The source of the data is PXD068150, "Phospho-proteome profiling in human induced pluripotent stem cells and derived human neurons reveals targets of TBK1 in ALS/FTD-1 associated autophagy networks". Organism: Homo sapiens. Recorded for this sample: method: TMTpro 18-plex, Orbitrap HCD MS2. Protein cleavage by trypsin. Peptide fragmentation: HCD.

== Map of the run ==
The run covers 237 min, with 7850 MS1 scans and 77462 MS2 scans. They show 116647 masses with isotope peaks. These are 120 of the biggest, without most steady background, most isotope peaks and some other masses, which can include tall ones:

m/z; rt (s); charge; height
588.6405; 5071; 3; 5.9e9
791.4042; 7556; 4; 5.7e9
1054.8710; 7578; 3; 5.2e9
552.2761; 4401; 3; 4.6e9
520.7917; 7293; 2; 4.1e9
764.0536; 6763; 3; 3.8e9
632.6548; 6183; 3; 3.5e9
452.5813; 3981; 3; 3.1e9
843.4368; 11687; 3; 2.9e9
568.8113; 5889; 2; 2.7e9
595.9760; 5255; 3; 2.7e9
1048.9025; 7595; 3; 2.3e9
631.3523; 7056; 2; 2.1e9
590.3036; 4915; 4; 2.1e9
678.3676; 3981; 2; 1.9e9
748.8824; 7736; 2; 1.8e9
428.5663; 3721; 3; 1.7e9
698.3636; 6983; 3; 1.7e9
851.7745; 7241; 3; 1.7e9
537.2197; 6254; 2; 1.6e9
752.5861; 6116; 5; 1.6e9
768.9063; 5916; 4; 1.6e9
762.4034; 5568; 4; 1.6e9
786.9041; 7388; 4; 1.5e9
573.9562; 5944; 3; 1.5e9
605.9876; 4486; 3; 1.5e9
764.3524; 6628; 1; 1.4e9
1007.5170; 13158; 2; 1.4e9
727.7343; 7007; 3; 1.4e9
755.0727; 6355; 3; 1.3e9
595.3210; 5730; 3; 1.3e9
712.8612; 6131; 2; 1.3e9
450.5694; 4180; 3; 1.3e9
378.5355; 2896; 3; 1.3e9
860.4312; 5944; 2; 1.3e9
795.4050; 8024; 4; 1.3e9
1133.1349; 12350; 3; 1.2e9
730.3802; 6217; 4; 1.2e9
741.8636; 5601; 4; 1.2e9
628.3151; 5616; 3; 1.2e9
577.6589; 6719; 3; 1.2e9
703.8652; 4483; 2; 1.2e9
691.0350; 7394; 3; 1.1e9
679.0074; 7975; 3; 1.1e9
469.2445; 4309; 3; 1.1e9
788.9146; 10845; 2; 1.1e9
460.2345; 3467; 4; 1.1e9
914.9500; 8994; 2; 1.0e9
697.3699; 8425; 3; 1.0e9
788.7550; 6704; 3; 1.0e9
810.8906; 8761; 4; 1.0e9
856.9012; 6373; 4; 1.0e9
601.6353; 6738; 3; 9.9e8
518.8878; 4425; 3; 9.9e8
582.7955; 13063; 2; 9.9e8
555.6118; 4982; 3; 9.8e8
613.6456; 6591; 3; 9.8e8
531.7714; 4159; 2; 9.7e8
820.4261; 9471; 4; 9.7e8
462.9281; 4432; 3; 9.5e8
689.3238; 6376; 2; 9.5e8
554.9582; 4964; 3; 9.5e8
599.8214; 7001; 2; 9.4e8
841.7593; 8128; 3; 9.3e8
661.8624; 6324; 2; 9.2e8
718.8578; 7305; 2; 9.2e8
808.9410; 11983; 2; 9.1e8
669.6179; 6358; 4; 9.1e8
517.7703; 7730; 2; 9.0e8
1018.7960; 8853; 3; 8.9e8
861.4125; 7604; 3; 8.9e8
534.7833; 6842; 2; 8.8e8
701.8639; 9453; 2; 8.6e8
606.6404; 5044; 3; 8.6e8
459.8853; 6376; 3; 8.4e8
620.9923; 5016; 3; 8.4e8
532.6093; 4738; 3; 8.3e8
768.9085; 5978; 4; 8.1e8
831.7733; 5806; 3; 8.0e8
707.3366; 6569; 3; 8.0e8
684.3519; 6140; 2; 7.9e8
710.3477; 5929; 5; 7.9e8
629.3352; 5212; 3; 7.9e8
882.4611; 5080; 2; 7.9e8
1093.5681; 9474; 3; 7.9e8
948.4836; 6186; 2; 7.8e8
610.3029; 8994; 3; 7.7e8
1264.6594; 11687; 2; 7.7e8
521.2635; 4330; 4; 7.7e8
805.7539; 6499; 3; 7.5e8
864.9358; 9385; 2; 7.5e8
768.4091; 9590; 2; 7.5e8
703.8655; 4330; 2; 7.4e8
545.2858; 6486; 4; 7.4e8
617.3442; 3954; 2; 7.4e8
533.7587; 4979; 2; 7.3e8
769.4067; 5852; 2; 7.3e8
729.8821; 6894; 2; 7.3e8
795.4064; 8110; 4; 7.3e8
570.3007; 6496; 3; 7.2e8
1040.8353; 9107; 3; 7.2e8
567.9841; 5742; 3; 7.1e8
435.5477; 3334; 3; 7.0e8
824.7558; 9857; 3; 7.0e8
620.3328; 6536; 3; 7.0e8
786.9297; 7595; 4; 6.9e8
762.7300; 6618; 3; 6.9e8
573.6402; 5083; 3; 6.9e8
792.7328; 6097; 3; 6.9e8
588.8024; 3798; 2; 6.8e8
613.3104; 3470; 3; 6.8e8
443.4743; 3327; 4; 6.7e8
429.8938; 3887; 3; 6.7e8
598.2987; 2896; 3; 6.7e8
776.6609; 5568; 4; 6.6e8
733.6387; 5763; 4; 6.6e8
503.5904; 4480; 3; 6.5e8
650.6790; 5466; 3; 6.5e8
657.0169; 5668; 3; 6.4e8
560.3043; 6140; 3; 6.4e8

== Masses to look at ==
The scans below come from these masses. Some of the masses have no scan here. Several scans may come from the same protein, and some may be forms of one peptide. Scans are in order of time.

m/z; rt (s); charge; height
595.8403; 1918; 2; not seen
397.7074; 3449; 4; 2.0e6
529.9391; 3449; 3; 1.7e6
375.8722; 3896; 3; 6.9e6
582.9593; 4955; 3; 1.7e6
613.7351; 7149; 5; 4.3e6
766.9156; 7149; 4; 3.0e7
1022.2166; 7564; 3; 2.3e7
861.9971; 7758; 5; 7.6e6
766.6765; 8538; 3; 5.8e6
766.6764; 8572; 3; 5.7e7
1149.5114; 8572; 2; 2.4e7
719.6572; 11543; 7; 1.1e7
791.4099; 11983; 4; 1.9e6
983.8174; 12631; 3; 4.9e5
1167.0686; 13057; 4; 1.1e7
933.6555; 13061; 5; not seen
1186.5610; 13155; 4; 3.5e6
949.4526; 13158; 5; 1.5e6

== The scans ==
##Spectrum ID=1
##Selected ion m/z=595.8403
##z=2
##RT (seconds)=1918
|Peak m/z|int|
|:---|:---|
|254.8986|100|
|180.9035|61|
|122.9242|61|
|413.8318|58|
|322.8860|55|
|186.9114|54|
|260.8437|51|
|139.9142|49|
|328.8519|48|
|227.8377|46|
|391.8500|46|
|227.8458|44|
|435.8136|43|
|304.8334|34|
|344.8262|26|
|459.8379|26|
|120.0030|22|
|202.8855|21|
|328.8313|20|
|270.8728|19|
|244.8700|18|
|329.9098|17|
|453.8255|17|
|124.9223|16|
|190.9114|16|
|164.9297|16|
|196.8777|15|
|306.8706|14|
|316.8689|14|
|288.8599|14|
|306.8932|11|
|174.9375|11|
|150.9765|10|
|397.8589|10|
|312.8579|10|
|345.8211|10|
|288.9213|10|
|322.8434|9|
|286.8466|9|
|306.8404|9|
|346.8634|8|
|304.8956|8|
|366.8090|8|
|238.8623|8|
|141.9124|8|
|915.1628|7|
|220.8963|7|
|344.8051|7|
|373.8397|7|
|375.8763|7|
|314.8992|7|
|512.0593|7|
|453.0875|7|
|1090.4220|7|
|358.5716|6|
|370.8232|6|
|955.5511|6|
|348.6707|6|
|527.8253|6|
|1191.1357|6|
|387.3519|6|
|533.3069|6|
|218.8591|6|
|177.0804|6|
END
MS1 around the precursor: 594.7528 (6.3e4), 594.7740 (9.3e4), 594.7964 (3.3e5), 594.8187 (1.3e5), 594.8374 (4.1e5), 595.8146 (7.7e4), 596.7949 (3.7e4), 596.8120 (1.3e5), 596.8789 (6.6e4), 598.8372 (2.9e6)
Best match: not identified

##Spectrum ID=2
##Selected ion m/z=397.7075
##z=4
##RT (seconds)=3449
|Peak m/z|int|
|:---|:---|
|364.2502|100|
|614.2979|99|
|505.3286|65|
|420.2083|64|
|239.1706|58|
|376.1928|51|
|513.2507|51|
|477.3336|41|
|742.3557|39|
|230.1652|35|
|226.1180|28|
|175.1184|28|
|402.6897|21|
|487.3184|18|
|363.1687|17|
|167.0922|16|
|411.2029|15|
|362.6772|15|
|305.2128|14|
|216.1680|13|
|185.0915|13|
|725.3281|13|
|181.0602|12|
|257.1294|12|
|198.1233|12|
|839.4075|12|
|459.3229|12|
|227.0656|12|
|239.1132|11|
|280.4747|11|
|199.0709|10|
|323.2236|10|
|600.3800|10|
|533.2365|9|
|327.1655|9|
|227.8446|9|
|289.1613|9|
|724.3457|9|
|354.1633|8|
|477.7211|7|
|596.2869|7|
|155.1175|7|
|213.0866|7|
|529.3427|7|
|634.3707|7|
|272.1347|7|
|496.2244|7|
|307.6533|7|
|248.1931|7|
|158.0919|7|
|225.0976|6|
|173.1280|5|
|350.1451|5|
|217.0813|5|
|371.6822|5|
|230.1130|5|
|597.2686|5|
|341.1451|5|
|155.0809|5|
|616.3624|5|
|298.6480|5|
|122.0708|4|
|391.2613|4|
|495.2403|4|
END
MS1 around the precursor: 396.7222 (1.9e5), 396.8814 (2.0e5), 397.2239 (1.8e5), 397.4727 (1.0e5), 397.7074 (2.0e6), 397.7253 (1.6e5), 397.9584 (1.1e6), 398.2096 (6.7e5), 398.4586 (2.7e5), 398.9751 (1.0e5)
Best match: [TMTpro]-SLEDPQTHSNR
Chance of being right: 99%
Alternative assignments: -
Source protein: Heat shock protein HSP 90-beta (HSP90AB1, P08238)
Peak assignments: {"y1": 175.1184, "y2": 289.1613, "y3": 376.1928, "y4": 513.2507, "y4++": 257.1294, "y5": 614.2979, "y5++": 307.6533, "y6": 742.3557, "y6++": 371.6822, "y7": 839.4075, "y7++": 420.2083, "y7+++": 280.4747, "y8++": 477.7211, "b2": 505.3286, "b3": 634.3707, "y1-NH3": 158.0919, "y2-NH3": 272.1347, "y4-H2O": 495.2403, "y4-NH3": 496.2244, "y5-H2O": 596.2869, "y5-NH3": 597.2686, "y5-H2O++": 298.6480, "y6-H2O": 724.3457, "y6-NH3": 725.3281, "y6-H2O++": 362.6772, "y6-NH3++": 363.1687, "y7-H2O++": 411.2029, "y9-H2O++": 533.2365, "b2-H2O": 487.3184, "b3-H2O": 616.3624, "a1": 364.2502, "a2": 477.3336, "int. DP-CO": 185.0915, "int. PQ-CO": 198.1233, "int. DP": 213.0866, "int. HS": 225.0976, "int. PQ": 226.1180, "int. QT": 230.1130, "int. TH": 239.1132, "int. PQT": 327.1655, "int. DPQ": 341.1451, "intact tag": 305.2128}

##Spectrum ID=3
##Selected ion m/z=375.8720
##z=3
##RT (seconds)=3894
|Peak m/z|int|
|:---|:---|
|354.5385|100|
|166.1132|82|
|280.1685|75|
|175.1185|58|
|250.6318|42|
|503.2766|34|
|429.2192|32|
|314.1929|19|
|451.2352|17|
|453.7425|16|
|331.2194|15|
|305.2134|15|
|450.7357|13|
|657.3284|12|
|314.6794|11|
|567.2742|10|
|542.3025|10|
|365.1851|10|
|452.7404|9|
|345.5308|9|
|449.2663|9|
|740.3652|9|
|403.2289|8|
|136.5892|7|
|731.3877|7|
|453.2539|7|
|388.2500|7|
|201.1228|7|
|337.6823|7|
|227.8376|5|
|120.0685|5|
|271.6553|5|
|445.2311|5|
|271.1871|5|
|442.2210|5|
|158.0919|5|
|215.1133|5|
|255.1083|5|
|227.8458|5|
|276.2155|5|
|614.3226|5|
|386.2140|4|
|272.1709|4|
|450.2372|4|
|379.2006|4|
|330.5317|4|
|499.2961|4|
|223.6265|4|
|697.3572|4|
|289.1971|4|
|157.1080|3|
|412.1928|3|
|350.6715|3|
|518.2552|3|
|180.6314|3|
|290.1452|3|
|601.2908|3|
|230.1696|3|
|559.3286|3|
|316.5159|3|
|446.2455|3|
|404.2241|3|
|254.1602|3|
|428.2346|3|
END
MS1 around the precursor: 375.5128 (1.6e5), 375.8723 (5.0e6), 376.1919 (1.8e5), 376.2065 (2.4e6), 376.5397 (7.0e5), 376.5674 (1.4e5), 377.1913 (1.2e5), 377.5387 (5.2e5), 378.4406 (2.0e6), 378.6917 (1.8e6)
Best match: unknown

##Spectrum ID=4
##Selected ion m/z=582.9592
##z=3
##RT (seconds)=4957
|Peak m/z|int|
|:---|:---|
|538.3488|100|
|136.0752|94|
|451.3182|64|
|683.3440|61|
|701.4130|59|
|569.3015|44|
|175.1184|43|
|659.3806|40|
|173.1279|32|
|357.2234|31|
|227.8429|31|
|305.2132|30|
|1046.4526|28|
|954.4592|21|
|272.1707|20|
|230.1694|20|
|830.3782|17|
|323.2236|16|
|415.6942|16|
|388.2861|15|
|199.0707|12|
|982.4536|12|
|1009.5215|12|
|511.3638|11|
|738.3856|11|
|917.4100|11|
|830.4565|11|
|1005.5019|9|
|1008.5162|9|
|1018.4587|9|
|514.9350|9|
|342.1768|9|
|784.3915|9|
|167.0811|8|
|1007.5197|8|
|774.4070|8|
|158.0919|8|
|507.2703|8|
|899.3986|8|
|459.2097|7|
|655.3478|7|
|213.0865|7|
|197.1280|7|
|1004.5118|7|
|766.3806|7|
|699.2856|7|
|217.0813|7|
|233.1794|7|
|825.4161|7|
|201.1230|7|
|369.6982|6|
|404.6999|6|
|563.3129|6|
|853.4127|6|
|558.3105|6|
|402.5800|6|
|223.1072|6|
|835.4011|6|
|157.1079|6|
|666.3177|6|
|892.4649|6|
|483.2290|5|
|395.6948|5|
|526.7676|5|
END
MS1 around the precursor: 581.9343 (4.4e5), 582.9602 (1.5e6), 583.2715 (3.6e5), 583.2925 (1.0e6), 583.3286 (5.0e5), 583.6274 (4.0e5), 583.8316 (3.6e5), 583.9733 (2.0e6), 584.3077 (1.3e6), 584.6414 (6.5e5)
Best match: SIRPDNM[Oxidation]SEYSK[TMTpro]
Chance of being right: 99%
Alternative assignments: -
Source protein: Histone deacetylase 2 (HDAC2, Q92769) (or a close relative)
Peak assignments: {"y1": 451.3182, "y2": 538.3488, "y3": 701.4130, "y4": 830.4565, "b2": 201.1230, "b3": 357.2234, "b5": 569.3015, "b6": 683.3440, "b6++": 342.1768, "b7": 830.3782, "b7++": 415.6942, "b8": 917.4100, "b8++": 459.2097, "b9": 1046.4526, "b6-NH3": 666.3177, "b7-CH4SO": 766.3806, "b8-CH4SO": 853.4127, "b8-H2O": 899.3986, "b9-CH4SO": 982.4536, "a2": 173.1279, "a6": 655.3478, "a9": 1018.4587, "int. SE-H2O": 199.0707, "int. PD": 213.0865, "int. SE": 217.0813, "int. RPDN": 483.2290, "immonium Y": 136.0752, "intact tag": 305.2132}

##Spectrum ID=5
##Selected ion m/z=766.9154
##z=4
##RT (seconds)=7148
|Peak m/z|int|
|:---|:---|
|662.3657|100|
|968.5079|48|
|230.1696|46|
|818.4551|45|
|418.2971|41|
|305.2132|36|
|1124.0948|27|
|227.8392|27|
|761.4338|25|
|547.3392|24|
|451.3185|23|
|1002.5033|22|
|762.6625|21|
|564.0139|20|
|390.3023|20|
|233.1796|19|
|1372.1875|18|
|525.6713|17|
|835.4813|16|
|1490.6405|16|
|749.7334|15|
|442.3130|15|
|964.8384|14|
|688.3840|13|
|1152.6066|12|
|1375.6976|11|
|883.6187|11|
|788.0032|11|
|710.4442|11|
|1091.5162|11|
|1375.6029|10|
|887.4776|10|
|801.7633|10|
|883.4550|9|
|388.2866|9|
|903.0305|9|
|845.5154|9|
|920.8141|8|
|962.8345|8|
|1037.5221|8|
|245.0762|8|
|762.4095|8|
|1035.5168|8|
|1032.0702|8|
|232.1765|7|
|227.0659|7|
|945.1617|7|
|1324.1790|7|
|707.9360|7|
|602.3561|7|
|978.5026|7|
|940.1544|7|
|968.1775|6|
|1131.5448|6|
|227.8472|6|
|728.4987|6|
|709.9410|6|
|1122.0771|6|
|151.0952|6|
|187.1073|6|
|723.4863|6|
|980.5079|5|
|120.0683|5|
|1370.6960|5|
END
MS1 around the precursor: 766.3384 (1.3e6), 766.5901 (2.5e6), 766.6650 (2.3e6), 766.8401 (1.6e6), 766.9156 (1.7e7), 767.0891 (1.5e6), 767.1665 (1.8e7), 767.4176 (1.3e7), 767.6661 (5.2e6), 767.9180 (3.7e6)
Best match: [TMTpro]-IEDVGS[Dehydrated]DEEDDSGK[TMTpro]DK[TMTpro]K[TMTpro]
Chance of being right: 85%
Alternative assignments: -
Source protein: Heat shock protein HSP 90-beta (HSP90AB1, P08238) (or a close relative)
Peak assignments: {"y1": 451.3185, "y2": 883.6187, "y2++": 442.3130, "y6++": 788.0032, "y6+++": 525.6713, "y7++": 845.5154, "y7+++": 564.0139, "y8++": 903.0305, "y8+++": 602.3561, "y10++": 1032.0702, "y10+++": 688.3840, "y12++": 1124.0948, "y12+++": 749.7334, "y13++": 1152.6066, "y14+++": 801.7633, "y16++": 1324.1790, "b1": 418.2971, "b2": 547.3392, "b3": 662.3657, "b4": 761.4338, "b5": 818.4551, "b6": 887.4776, "b7": 1002.5033, "b8": 1131.5448, "b10": 1375.6029, "b11": 1490.6405, "b15++": 1091.5162, "a1": 390.3023, "parent-H2O++++": 762.4095, "parent-NH3++++": 762.6625, "int. ED-H2O": 227.0659, "int. ED": 245.0762, "intact tag": 305.2132}

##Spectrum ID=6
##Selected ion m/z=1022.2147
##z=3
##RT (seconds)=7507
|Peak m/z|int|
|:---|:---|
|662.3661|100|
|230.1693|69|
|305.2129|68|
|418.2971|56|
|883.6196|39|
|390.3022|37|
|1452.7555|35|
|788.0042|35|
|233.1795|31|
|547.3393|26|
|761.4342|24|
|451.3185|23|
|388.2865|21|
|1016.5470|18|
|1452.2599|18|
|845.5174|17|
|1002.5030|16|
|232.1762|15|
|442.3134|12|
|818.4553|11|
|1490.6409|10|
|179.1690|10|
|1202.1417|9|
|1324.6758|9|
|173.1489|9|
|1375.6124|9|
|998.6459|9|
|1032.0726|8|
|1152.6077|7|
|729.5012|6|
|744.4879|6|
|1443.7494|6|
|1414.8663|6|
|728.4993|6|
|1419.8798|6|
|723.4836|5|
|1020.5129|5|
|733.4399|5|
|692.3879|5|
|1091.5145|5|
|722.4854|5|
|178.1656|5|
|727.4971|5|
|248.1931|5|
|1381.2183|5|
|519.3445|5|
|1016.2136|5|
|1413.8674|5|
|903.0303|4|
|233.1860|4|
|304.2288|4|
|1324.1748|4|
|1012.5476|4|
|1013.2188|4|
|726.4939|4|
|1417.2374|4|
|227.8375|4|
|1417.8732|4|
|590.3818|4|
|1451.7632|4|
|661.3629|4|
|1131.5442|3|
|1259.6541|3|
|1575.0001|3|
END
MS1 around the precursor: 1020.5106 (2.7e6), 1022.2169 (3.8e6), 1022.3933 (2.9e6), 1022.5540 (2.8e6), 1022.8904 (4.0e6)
Same neutral mass as scan 5, at another charge, but 6 min later. The peaks in common include that scan's y2, y2++, y6++, y7++, y8++, y10++, y13++ and y16++.
Best match: [TMTpro]-IEDVGS[Dehydrated]DEEDDSGK[TMTpro]DK[TMTpro]K[TMTpro]
Chance of being right: 85%
Alternative assignments: -
Source protein: Heat shock protein HSP 90-beta (HSP90AB1, P08238) (or a close relative)
Peak assignments: {"y1": 451.3185, "y2": 883.6196, "y2++": 442.3134, "y3": 998.6459, "y5++": 744.4879, "y6": 1575.0001, "y6++": 788.0042, "y7++": 845.5174, "y8++": 903.0303, "y10++": 1032.0726, "y13++": 1152.6077, "y14++": 1202.1417, "y15++": 1259.6541, "y16++": 1324.1748, "b1": 418.2971, "b2": 547.3393, "b3": 662.3661, "b4": 761.4342, "b5": 818.4553, "b7": 1002.5030, "b8": 1131.5442, "b10": 1375.6124, "b11": 1490.6409, "b15++": 1091.5145, "a1": 390.3022, "a2": 519.3445, "a4": 733.4399, "parent-H2O+++": 1016.2136, "parent-NH3+++": 1016.5470, "int. DSGK[TMTpro]": 692.3879, "intact tag": 305.2129, "y16++ iso1": 1324.6758}

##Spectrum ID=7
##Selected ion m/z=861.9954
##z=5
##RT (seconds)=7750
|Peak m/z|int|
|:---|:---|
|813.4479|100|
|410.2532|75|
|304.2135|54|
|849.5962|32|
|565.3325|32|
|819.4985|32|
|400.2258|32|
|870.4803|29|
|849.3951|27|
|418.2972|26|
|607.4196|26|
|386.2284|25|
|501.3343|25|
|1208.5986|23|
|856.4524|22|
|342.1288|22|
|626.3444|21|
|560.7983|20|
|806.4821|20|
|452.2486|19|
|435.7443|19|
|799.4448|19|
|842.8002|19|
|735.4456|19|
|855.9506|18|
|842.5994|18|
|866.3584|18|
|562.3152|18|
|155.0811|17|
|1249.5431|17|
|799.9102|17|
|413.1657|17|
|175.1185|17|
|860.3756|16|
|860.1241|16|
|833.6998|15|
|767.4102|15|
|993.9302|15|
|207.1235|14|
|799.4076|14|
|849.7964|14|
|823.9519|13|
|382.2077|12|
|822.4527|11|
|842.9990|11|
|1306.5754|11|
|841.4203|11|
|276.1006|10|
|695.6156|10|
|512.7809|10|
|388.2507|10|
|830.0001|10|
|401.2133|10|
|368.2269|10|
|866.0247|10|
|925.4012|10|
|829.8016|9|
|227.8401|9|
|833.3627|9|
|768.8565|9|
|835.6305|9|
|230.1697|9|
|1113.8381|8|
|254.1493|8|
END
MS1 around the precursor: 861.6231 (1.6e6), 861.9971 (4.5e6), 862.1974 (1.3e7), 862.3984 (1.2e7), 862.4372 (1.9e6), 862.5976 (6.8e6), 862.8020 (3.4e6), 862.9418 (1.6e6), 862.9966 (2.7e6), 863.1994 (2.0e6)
Best match: [TMTpro]-M[Oxidation]LPHAPGVQM[Oxidation]QAIPEDAVHEDS[Phospho]GDEDGEDPDK[TMTpro]R
Chance of being right: 99%
Alternative assignments: -
Source protein: Histone deacetylase 2 (HDAC2, Q92769)
Peak assignments: {"y1": 175.1185, "y2": 607.4196, "y2++": 304.2135, "y4": 819.4985, "y4++": 410.2532, "y7++": 560.7983, "y11++": 768.8565, "y15+++": 695.6156, "y20+++": 866.0247, "b1": 452.2486, "b2": 565.3325, "b4": 799.4448, "b4++": 400.2258, "b5": 870.4803, "b5++": 435.7443, "b7++": 512.7809, "b8++": 562.3152, "b9++": 626.3444, "b12++": 799.4076, "b13++": 855.9506, "y14-H3PO4++": 925.4012, "y15-H3PO4++": 993.9302, "y20-H3PO4++": 1249.5431, "b2-CH4SO": 501.3343, "b4-CH4SO": 735.4456, "b5-CH4SO": 806.4821, "int. PG": 155.0811, "int. PGV": 254.1493, "int. QM[Oxidation]": 276.1006, "int. PED": 342.1288, "int. PGVQ": 382.2077, "int. PEDA": 413.1657, "b12++ iso1": 799.9102, "b13++ iso1": 856.4524, "y20+++ iso1": 866.3584}

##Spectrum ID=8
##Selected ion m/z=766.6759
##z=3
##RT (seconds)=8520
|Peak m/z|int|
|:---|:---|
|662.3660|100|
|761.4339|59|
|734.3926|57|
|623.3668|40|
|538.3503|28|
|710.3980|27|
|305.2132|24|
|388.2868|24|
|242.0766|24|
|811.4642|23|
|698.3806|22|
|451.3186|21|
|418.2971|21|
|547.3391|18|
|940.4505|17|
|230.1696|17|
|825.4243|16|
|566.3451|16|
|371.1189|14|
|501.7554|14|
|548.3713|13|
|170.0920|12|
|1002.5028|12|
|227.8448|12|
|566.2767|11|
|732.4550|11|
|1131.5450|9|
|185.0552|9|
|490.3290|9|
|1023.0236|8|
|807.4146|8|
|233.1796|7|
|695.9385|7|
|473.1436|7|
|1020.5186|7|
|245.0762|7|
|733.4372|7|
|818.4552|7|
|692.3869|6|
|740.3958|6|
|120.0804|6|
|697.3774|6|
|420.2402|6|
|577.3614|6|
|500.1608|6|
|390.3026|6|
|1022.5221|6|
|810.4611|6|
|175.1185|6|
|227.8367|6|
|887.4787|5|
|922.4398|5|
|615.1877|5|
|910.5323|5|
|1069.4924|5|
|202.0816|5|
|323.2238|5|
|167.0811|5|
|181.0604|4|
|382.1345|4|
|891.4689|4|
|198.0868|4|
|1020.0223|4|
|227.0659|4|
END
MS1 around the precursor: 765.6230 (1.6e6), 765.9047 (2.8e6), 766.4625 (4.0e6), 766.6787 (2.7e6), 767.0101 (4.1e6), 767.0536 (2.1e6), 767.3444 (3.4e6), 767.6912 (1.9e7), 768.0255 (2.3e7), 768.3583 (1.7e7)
Against scan 6, this peptide measures about 766.62 Da lighter. Shared peaks include that scan's b1, b2, b3, b4 and b5.
Best match: [TMTpro]-IEDVGS[Phospho]DEEDDSGK[TMTpro]D
Chance of being right: 99%
Alternative assignments: -
Source protein: Heat shock protein HSP 90-beta (HSP90AB1, P08238) (or a close relative)
Peak assignments: {"y2": 566.3451, "y3": 623.3668, "y4": 710.3980, "y5": 825.4243, "y6": 940.4505, "y7": 1069.4924, "b1": 418.2971, "b2": 547.3391, "b3": 662.3660, "b4": 761.4339, "b5": 818.4552, "y4-H2O": 692.3869, "y5-H2O": 807.4146, "y6-H2O": 922.4398, "b6-H3PO4": 887.4787, "b7-H3PO4": 1002.5028, "b8-H3PO4": 1131.5450, "a1": 390.3026, "a4": 733.4372, "int. ED-H2O": 227.0659, "int. ED": 245.0762, "int. GK[TMTpro]": 490.3290, "int. SGK[TMTpro]": 577.3614, "intact tag": 305.2132}

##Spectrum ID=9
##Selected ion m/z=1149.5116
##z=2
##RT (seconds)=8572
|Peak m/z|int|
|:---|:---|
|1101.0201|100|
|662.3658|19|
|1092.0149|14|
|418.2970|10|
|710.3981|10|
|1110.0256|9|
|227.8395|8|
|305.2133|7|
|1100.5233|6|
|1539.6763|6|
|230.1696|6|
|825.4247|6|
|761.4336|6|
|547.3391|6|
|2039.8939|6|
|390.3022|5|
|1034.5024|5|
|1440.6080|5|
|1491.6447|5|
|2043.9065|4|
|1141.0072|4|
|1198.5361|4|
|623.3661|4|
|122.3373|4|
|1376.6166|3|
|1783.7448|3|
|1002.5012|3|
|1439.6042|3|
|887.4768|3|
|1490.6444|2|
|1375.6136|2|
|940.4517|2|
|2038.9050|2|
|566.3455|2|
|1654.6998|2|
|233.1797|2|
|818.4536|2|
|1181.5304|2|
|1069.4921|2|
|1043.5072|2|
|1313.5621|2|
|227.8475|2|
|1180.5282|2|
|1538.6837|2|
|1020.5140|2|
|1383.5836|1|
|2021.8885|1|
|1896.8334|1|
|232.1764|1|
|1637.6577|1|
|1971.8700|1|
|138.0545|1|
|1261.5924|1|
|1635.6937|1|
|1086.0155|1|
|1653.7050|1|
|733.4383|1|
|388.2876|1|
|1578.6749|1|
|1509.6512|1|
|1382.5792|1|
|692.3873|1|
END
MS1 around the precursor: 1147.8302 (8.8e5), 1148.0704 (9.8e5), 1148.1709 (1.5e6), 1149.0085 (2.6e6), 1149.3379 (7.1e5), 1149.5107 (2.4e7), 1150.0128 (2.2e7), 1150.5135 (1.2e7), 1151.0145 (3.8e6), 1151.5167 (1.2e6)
The same neutral mass as scan 8, in a different charge state. The peaks in common include scan 8's b4, b5, y2, y3, y4, y5, y6 and y7.
Best match: [TMTpro]-IEDVGS[Phospho]DEEDDSGK[TMTpro]D
Chance of being right: 99%
Alternative assignments: -
Source protein: Heat shock protein HSP 90-beta (HSP90AB1, P08238) (or a close relative)
Peak assignments: {"y2": 566.3455, "y3": 623.3661, "y4": 710.3981, "y5": 825.4247, "y6": 940.4517, "y7": 1069.4921, "y8": 1198.5361, "y9": 1313.5621, "b1": 418.2970, "b2": 547.3391, "b3": 662.3658, "b4": 761.4336, "b5": 818.4536, "y4-H2O": 692.3873, "y8-H2O": 1180.5282, "y10-H3PO4": 1382.5792, "y11-H3PO4": 1439.6042, "y12-H3PO4": 1538.6837, "y13-H3PO4": 1653.7050, "b6-H3PO4": 887.4768, "b7-H3PO4": 1002.5012, "b10-H3PO4": 1375.6136, "b11-H3PO4": 1490.6444, "a1": 390.3022, "a4": 733.4383, "parent-H3PO4++": 1100.5233, "intact tag": 305.2133, "y8-H2O iso1": 1181.5304, "b10-H3PO4 iso1": 1376.6166, "y10-H3PO4 iso1": 1383.5836, "y11-H3PO4 iso1": 1440.6080}

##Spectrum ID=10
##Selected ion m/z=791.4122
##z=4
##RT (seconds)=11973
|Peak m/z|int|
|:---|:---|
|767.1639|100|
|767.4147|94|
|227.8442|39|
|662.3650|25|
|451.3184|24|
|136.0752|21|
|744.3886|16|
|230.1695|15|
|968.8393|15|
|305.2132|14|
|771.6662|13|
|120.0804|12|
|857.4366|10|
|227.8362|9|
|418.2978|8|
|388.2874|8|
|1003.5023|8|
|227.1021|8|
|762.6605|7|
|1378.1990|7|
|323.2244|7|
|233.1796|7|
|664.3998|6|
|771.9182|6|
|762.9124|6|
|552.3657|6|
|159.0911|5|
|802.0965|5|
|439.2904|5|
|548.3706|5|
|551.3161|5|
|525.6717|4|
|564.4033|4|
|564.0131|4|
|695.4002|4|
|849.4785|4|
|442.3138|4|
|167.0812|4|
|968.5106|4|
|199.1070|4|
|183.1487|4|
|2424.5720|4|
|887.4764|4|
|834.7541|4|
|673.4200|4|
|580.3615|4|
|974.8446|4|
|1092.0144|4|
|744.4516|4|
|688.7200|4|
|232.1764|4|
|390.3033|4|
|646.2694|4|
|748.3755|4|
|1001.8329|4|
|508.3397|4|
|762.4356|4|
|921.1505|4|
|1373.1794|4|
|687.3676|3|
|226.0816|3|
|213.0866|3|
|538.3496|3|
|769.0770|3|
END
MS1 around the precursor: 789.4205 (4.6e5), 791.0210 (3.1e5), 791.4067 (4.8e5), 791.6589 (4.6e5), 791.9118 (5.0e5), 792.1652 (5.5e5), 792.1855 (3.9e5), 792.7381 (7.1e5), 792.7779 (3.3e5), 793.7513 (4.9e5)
Compared with scan 5, the neutral mass is about 97.99 Da heavier. The peaks in common include scan 5's b1, b3, y1, y2++, y6+++ and y7+++.
Best match: [TMTpro]-IEDVGS[Phospho]DEEDDSGK[TMTpro]DK[TMTpro]K[TMTpro]
Chance of being right: 65%
Alternative assignments: [TMTpro]-IEDVGSDEEDDS[Phospho]GK[TMTpro]DK[TMTpro]K[TMTpro] (25%)
The fragments leave the site open.
Source protein: Heat shock protein HSP 90-beta (HSP90AB1, P08238) (or a close relative)
Peak assignments, assuming the first: {"y1": 451.3184, "y2++": 442.3138, "y6+++": 525.6717, "y7+++": 564.0131, "b1": 418.2978, "b3": 662.3650, "b6-H3PO4": 887.4764, "a1": 390.3033, "intact tag": 305.2132}

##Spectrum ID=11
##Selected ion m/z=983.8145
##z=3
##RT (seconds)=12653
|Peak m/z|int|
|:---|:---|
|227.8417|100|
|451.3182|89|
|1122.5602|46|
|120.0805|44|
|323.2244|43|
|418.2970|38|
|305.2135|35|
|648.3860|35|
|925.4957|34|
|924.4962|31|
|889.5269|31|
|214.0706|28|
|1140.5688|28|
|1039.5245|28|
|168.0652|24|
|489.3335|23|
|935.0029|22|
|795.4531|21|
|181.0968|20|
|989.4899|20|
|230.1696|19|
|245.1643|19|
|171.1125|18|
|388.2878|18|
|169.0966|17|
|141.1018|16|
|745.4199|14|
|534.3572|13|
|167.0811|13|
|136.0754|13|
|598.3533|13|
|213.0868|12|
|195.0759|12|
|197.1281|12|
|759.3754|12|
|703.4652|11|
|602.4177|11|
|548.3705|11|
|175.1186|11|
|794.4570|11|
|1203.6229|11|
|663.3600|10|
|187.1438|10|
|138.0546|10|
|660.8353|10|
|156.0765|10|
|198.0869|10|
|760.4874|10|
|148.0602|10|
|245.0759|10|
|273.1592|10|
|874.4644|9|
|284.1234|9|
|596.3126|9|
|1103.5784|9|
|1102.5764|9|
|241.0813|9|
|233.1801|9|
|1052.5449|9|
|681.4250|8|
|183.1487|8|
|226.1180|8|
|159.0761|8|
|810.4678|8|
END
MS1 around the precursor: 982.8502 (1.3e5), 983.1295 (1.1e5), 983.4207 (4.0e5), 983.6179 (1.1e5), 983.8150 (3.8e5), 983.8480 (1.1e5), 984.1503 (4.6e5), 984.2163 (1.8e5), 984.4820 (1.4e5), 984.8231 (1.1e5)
Best match: [TMTpro]-LTEFEDTPT[Phospho]SQLTIDEFM[Oxidation]K[TMTpro]
Chance of being right: 45%
Alternative assignments: [TMTpro]-LTEFEDT[Phospho]PTSQLTIDEFM[Oxidation]K[TMTpro] (30%); [TMTpro]-LTEFEDTPTS[Phospho]QLTIDEFM[Oxidation]K[TMTpro] (20%)
The fragments leave the site open.
Source protein: Transcription factor IIIB 90 kDa subunit (BRF1, Q92994)
Peak assignments, assuming the first: {"y1": 451.3182, "y2": 598.3533, "y3": 745.4199, "y4": 874.4644, "y5": 989.4899, "y6": 1102.5764, "y7": 1203.6229, "b1": 418.2970, "b3": 648.3860, "b4": 795.4531, "b5": 924.4962, "b6": 1039.5245, "b7": 1140.5688, "y2-CH4SO": 534.3572, "y3-CH4SO": 681.4250, "y4-CH4SO": 810.4678, "y5-CH4SO": 925.4957, "b7-H2O": 1122.5602, "immonium F": 120.0805, "intact tag": 305.2135, "y6 iso1": 1103.5784}

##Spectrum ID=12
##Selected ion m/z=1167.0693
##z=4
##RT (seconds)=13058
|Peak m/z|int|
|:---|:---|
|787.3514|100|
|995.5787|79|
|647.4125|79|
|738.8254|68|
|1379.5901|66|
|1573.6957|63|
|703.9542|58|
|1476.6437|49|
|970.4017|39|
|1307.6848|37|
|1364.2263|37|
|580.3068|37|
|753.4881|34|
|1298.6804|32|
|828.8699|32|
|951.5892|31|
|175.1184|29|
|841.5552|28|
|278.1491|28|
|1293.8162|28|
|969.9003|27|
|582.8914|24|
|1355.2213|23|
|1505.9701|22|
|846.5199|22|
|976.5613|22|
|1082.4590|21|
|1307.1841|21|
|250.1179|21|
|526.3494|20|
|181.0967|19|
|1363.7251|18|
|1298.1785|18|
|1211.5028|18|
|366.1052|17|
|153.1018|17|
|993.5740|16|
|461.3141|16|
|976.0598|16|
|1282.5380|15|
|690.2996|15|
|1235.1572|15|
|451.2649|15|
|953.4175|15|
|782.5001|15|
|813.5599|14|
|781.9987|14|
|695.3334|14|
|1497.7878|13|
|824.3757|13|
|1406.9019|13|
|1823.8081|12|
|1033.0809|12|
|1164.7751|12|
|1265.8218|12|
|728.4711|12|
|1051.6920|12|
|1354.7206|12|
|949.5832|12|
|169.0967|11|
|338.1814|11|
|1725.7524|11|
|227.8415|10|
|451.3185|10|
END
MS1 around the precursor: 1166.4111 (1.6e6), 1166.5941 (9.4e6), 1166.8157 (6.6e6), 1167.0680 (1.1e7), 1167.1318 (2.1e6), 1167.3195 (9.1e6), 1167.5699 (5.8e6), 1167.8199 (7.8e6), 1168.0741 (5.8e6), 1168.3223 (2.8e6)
Best match: [TMTpro]-RPAVLPLLELVGESGN[Deamidated]NTSTDGSLPS[Phospho]TPPPAEEEEDELYR via the M+1 peak
Chance of being right: 75%
Alternative assignments: [TMTpro]-RPAVLPLLELVGESGNN[Deamidated]TSTDGSLPS[Phospho]TPPPAEEEEDELYR via the M+1 peak (10%)
Source protein: Induced myeloid leukemia cell differentiation protein Mcl-1 (MCL1, Q07820)
Peak assignments, assuming the first: {"y1": 175.1184, "y2": 338.1814, "y3": 451.2649, "y4": 580.3068, "y5": 695.3334, "y6": 824.3757, "y7": 953.4175, "y8": 1082.4590, "y9": 1211.5028, "y10": 1282.5380, "y11": 1379.5901, "y11++": 690.2996, "y12": 1476.6437, "y12++": 738.8254, "y13": 1573.6957, "y13++": 787.3514, "y16++": 969.9003, "b1": 461.3141, "b4": 728.4711, "b5": 841.5552, "b7": 1051.6920, "b7++": 526.3494, "b8": 1164.7751, "b8++": 582.8914, "b9": 1293.8162, "b9++": 647.4125, "b10": 1406.9019, "b10++": 703.9542, "b11": 1505.9701, "b11++": 753.4881, "b12++": 781.9987, "b13++": 846.5199, "b16++": 976.0598, "b17++": 1033.0809, "b21++": 1235.1572, "b23++": 1307.1841, "b24++": 1363.7251, "y14-H2O++": 828.8699, "b23-H2O++": 1298.1785, "b23-NH3++": 1298.6804, "b24-H2O++": 1354.7206, "b24-NH3++": 1355.2213, "a5": 813.5599, "a9": 1265.8218, "int. PA": 169.0967, "int. PS[Phospho]T": 366.1052, "b12++ iso1": 782.5001, "y16++ iso1": 970.4017, "b16++ iso1": 976.5613, "b23++ iso1": 1307.6848, "b24++ iso1": 1364.2263}

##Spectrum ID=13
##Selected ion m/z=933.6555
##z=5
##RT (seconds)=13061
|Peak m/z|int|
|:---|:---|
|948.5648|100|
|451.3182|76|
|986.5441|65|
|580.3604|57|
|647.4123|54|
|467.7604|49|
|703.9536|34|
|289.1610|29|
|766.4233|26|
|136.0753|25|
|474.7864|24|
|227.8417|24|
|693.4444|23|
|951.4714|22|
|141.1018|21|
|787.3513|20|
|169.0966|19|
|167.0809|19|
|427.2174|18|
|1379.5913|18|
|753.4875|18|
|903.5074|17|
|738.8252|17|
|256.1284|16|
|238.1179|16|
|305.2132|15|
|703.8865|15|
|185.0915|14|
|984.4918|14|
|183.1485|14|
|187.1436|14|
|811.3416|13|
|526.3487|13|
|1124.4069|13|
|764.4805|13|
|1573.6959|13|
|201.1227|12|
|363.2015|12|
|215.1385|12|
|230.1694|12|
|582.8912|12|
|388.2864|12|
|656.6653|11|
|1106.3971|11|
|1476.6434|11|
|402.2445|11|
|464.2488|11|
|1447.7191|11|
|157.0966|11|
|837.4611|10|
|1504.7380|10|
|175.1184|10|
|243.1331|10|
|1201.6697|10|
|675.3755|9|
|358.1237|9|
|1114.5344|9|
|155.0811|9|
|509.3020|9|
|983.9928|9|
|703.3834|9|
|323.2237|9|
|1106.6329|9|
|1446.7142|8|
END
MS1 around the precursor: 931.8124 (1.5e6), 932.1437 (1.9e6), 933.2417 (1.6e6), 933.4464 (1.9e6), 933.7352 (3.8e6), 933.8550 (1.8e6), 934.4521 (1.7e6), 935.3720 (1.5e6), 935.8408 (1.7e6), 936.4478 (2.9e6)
Best match: [TMTpro]-RPAVLPLLELVGESGNNTSTDGSLPST[Phospho]PPPAEEEEDELYR via the M+1 peak
Chance of being right: 15%
Alternative assignments: [TMTpro]-RPAVLPLLELVGESGN[Deamidated]NTSTDGSLPS[Phospho]TPPPAEEEEDELYR (5%); [TMTpro]-RPAVLPLLELVGESGNN[Deamidated]TSTDGSLPS[Phospho]TPPPAEEEEDELYR (5%); [TMTpro]-RPAVLPLLELVGESGNNTSTDGSLPS[Phospho]TPPPAEEEEDELYR via the M+1 peak (5%)
Source protein: Induced myeloid leukemia cell differentiation protein Mcl-1 (MCL1, Q07820), if the peptide is right
Peak assignments, assuming the first: {"y1": 175.1184, "y11": 1379.5913, "y12": 1476.6434, "y12++": 738.8252, "y13": 1573.6959, "y13++": 787.3513, "b7++": 526.3487, "b8++": 582.8912, "b9++": 647.4123, "b10++": 703.9536, "b11++": 753.4875, "immonium Y": 136.0753, "intact tag": 305.2132}

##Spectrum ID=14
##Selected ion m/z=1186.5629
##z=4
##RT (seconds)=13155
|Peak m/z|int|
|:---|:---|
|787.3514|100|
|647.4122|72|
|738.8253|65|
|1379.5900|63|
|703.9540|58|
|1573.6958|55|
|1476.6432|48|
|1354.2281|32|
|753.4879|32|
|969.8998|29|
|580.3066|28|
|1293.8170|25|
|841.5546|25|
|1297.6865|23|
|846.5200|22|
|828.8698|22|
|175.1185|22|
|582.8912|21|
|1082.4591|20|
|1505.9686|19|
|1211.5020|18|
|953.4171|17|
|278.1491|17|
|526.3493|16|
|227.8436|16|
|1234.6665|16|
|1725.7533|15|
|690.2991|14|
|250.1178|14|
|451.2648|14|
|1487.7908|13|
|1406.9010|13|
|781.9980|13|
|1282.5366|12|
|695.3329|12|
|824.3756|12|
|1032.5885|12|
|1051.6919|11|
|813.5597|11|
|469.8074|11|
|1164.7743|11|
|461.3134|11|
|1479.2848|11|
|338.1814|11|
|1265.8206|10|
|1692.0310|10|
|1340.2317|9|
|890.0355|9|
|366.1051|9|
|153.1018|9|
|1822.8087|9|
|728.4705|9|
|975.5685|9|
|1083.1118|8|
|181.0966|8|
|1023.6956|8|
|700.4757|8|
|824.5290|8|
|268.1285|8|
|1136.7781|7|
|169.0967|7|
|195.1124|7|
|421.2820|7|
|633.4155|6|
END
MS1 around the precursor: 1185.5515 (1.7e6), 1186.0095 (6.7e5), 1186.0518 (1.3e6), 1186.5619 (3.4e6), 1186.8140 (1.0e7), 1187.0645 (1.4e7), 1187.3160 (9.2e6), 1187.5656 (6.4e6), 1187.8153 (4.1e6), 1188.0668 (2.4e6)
Best match: [TMTpro]-RPAVLPLLELVGESGNNTSTDGS[Phospho]LPST[Phospho]PPPAEEEEDELYR
Chance of being right: 70%
Alternative assignments: [TMTpro]-RPAVLPLLELVGESGNNTS[Phospho]TDGSLPST[Phospho]PPPAEEEEDELYR (10%); [TMTpro]-RPAVLPLLELVGESGNNTST[Phospho]DGSLPST[Phospho]PPPAEEEEDELYR (5%); [TMTpro]-RPAVLPLLELVGESGNNTSTDGS[Phospho]LPS[Phospho]TPPPAEEEEDELYR (5%)
The fragments leave the site open.
Source protein: Induced myeloid leukemia cell differentiation protein Mcl-1 (MCL1, Q07820)
Peak assignments, assuming the first: {"y1": 175.1185, "y2": 338.1814, "y3": 451.2648, "y4": 580.3066, "y5": 695.3329, "y6": 824.3756, "y7": 953.4171, "y8": 1082.4591, "y9": 1211.5020, "y10": 1282.5366, "y11": 1379.5900, "y11++": 690.2991, "y12": 1476.6432, "y12++": 738.8253, "y13": 1573.6958, "y13++": 787.3514, "y16++": 969.8998, "b1": 461.3134, "b4": 728.4705, "b5": 841.5546, "b5++": 421.2820, "b6++": 469.8074, "b7": 1051.6919, "b7++": 526.3493, "b8": 1164.7743, "b8++": 582.8912, "b9": 1293.8170, "b9++": 647.4122, "b10": 1406.9010, "b10++": 703.9540, "b11": 1505.9686, "b11++": 753.4879, "b12++": 781.9980, "b13": 1692.0310, "b13++": 846.5200, "b14++": 890.0355, "b16++": 975.5685, "b17++": 1032.5885, "b18++": 1083.1118, "b21++": 1234.6665, "y14-H3PO4++": 828.8698, "b5-NH3": 824.5290, "b23-H3PO4++": 1297.6865, "b24-H3PO4++": 1354.2281, "a4": 700.4757, "a5": 813.5597, "a7": 1023.6956, "a8": 1136.7781, "a9": 1265.8206, "int. PA": 169.0967, "int. PP": 195.1124, "int. PST[Phospho]": 366.1051}

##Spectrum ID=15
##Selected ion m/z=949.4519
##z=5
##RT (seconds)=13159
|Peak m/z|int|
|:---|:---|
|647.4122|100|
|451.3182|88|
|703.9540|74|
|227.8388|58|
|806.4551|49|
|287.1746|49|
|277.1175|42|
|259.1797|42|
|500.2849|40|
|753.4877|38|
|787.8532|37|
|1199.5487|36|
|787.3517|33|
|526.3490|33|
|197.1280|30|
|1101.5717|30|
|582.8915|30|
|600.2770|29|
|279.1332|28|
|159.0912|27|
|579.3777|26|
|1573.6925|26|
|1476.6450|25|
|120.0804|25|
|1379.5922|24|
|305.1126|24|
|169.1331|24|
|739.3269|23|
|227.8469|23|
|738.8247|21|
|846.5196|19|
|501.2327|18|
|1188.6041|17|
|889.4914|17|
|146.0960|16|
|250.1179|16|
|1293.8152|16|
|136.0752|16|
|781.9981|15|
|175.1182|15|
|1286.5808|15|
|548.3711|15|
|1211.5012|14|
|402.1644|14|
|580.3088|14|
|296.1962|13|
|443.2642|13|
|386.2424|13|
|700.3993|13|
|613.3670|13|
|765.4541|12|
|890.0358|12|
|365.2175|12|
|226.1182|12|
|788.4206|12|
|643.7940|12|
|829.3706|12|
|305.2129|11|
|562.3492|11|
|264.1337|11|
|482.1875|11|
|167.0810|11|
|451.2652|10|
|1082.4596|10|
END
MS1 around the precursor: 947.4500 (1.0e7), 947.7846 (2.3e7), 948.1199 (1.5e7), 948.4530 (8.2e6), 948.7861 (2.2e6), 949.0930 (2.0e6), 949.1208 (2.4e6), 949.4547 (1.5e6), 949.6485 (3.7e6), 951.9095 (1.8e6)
Best match: [TMTpro]-RPAVLPLLELVGESGNNTS[Phospho]TDGSLPST[Phospho]PPPAEEEEDELYR
Chance of being right: 15%
Alternative assignments: [TMTpro]-RPAVLPLLELVGESGNNTSTDGS[Phospho]LPST[Phospho]PPPAEEEEDELYR (10%); [TMTpro]-RPAVLPLLELVGESGNNTSTDGSLPS[Phospho]T[Phospho]PPPAEEEEDELYR (10%); [TMTpro]-RPAVLPLLELVGESGNNT[Phospho]STDGSLPST[Phospho]PPPAEEEEDELYR (10%)
The fragments leave the site open.
Source protein: Induced myeloid leukemia cell differentiation protein Mcl-1 (MCL1, Q07820), if the peptide is right
Peak assignments, assuming the first: {"y1": 175.1182, "y3": 451.2652, "y4": 580.3088, "y8": 1082.4596, "y9": 1211.5012, "y11": 1379.5922, "y12": 1476.6450, "y12++": 738.8247, "y13": 1573.6925, "y13++": 787.3517, "b7++": 526.3490, "b8++": 582.8915, "b9": 1293.8152, "b9++": 647.4122, "b10++": 703.9540, "b11++": 753.4877, "b12++": 781.9981, "b13++": 846.5196, "b14++": 890.0358, "immonium Y": 136.0752, "intact tag": 305.2129, "y12++ iso1": 739.3269, "y13++ iso1": 787.8532}

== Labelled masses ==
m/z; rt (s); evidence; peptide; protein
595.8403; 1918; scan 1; unlabelled; -
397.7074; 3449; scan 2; [TMTpro]-SLEDPQTHSNR; HSP90AB1
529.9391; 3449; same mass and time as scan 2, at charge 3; [TMTpro]-SLEDPQTHSNR; HSP90AB1
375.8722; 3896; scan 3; unlabelled; -
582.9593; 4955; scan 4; SIRPDNM[Oxidation]SEYSK[TMTpro]; HDAC2 (or a close relative)
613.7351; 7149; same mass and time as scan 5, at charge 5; [TMTpro]-IEDVGS[Dehydrated]DEEDDSGK[TMTpro]DK[TMTpro]K[TMTpro]; HSP90AB1 (or a close relative)
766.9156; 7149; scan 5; [TMTpro]-IEDVGS[Dehydrated]DEEDDSGK[TMTpro]DK[TMTpro]K[TMTpro]; HSP90AB1 (or a close relative)
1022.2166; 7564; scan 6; [TMTpro]-IEDVGS[Dehydrated]DEEDDSGK[TMTpro]DK[TMTpro]K[TMTpro]; HSP90AB1 (or a close relative)
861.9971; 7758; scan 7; [TMTpro]-M[Oxidation]LPHAPGVQM[Oxidation]QAIPEDAVHEDS[Phospho]GDEDGEDPDK[TMTpro]R; HDAC2
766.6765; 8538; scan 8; [TMTpro]-IEDVGS[Phospho]DEEDDSGK[TMTpro]D; HSP90AB1 (or a close relative)
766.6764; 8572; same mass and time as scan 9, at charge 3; [TMTpro]-IEDVGS[Phospho]DEEDDSGK[TMTpro]D; HSP90AB1 (or a close relative)
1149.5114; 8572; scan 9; [TMTpro]-IEDVGS[Phospho]DEEDDSGK[TMTpro]D; HSP90AB1 (or a close relative)
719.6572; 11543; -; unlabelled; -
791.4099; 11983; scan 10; [TMTpro]-IEDVGS[Phospho]DEEDDSGK[TMTpro]DK[TMTpro]K[TMTpro] (site uncertain); HSP90AB1 (or a close relative)
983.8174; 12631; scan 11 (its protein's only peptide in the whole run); [TMTpro]-LTEFEDTPT[Phospho]SQLTIDEFM[Oxidation]K[TMTpro] (site uncertain); BRF1 (rests on one peptide)
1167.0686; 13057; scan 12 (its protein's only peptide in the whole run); [TMTpro]-RPAVLPLLELVGESGN[Deamidated]NTSTDGSLPS[Phospho]TPPPAEEEEDELYR via the M+1 peak (uncertain); MCL1 (rests on one peptide)
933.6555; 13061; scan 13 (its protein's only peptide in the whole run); [TMTpro]-RPAVLPLLELVGESGNNTSTDGSLPST[Phospho]PPPAEEEEDELYR via the M+1 peak (only a guess); MCL1, if the peptide is right (rests on one peptide)
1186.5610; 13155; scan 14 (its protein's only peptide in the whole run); [TMTpro]-RPAVLPLLELVGESGNNTSTDGS[Phospho]LPST[Phospho]PPPAEEEEDELYR (site uncertain); MCL1 (rests on one peptide)
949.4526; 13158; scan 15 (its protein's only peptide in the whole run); [TMTpro]-RPAVLPLLELVGESGNNTS[Phospho]TDGSLPST[Phospho]PPPAEEEEDELYR (only a guess); MCL1, if the peptide is right (rests on one peptide)

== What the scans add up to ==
- Scans 2, 5, 6, 8, 9 and 10: 3 peptides of Heat shock protein HSP 90-beta (HSP90AB1, P08238). These scans cover residues 250-266 and 669-679 of its 724 residues. 2 of the peptides could also come from a close relative.
- Scans 4 and 7: 2 peptides of Histone deacetylase 2 (HDAC2, Q92769). These scans cover residues 79-90 and 373-405 of its 488 residues. 1 of the peptides could also come from a close relative.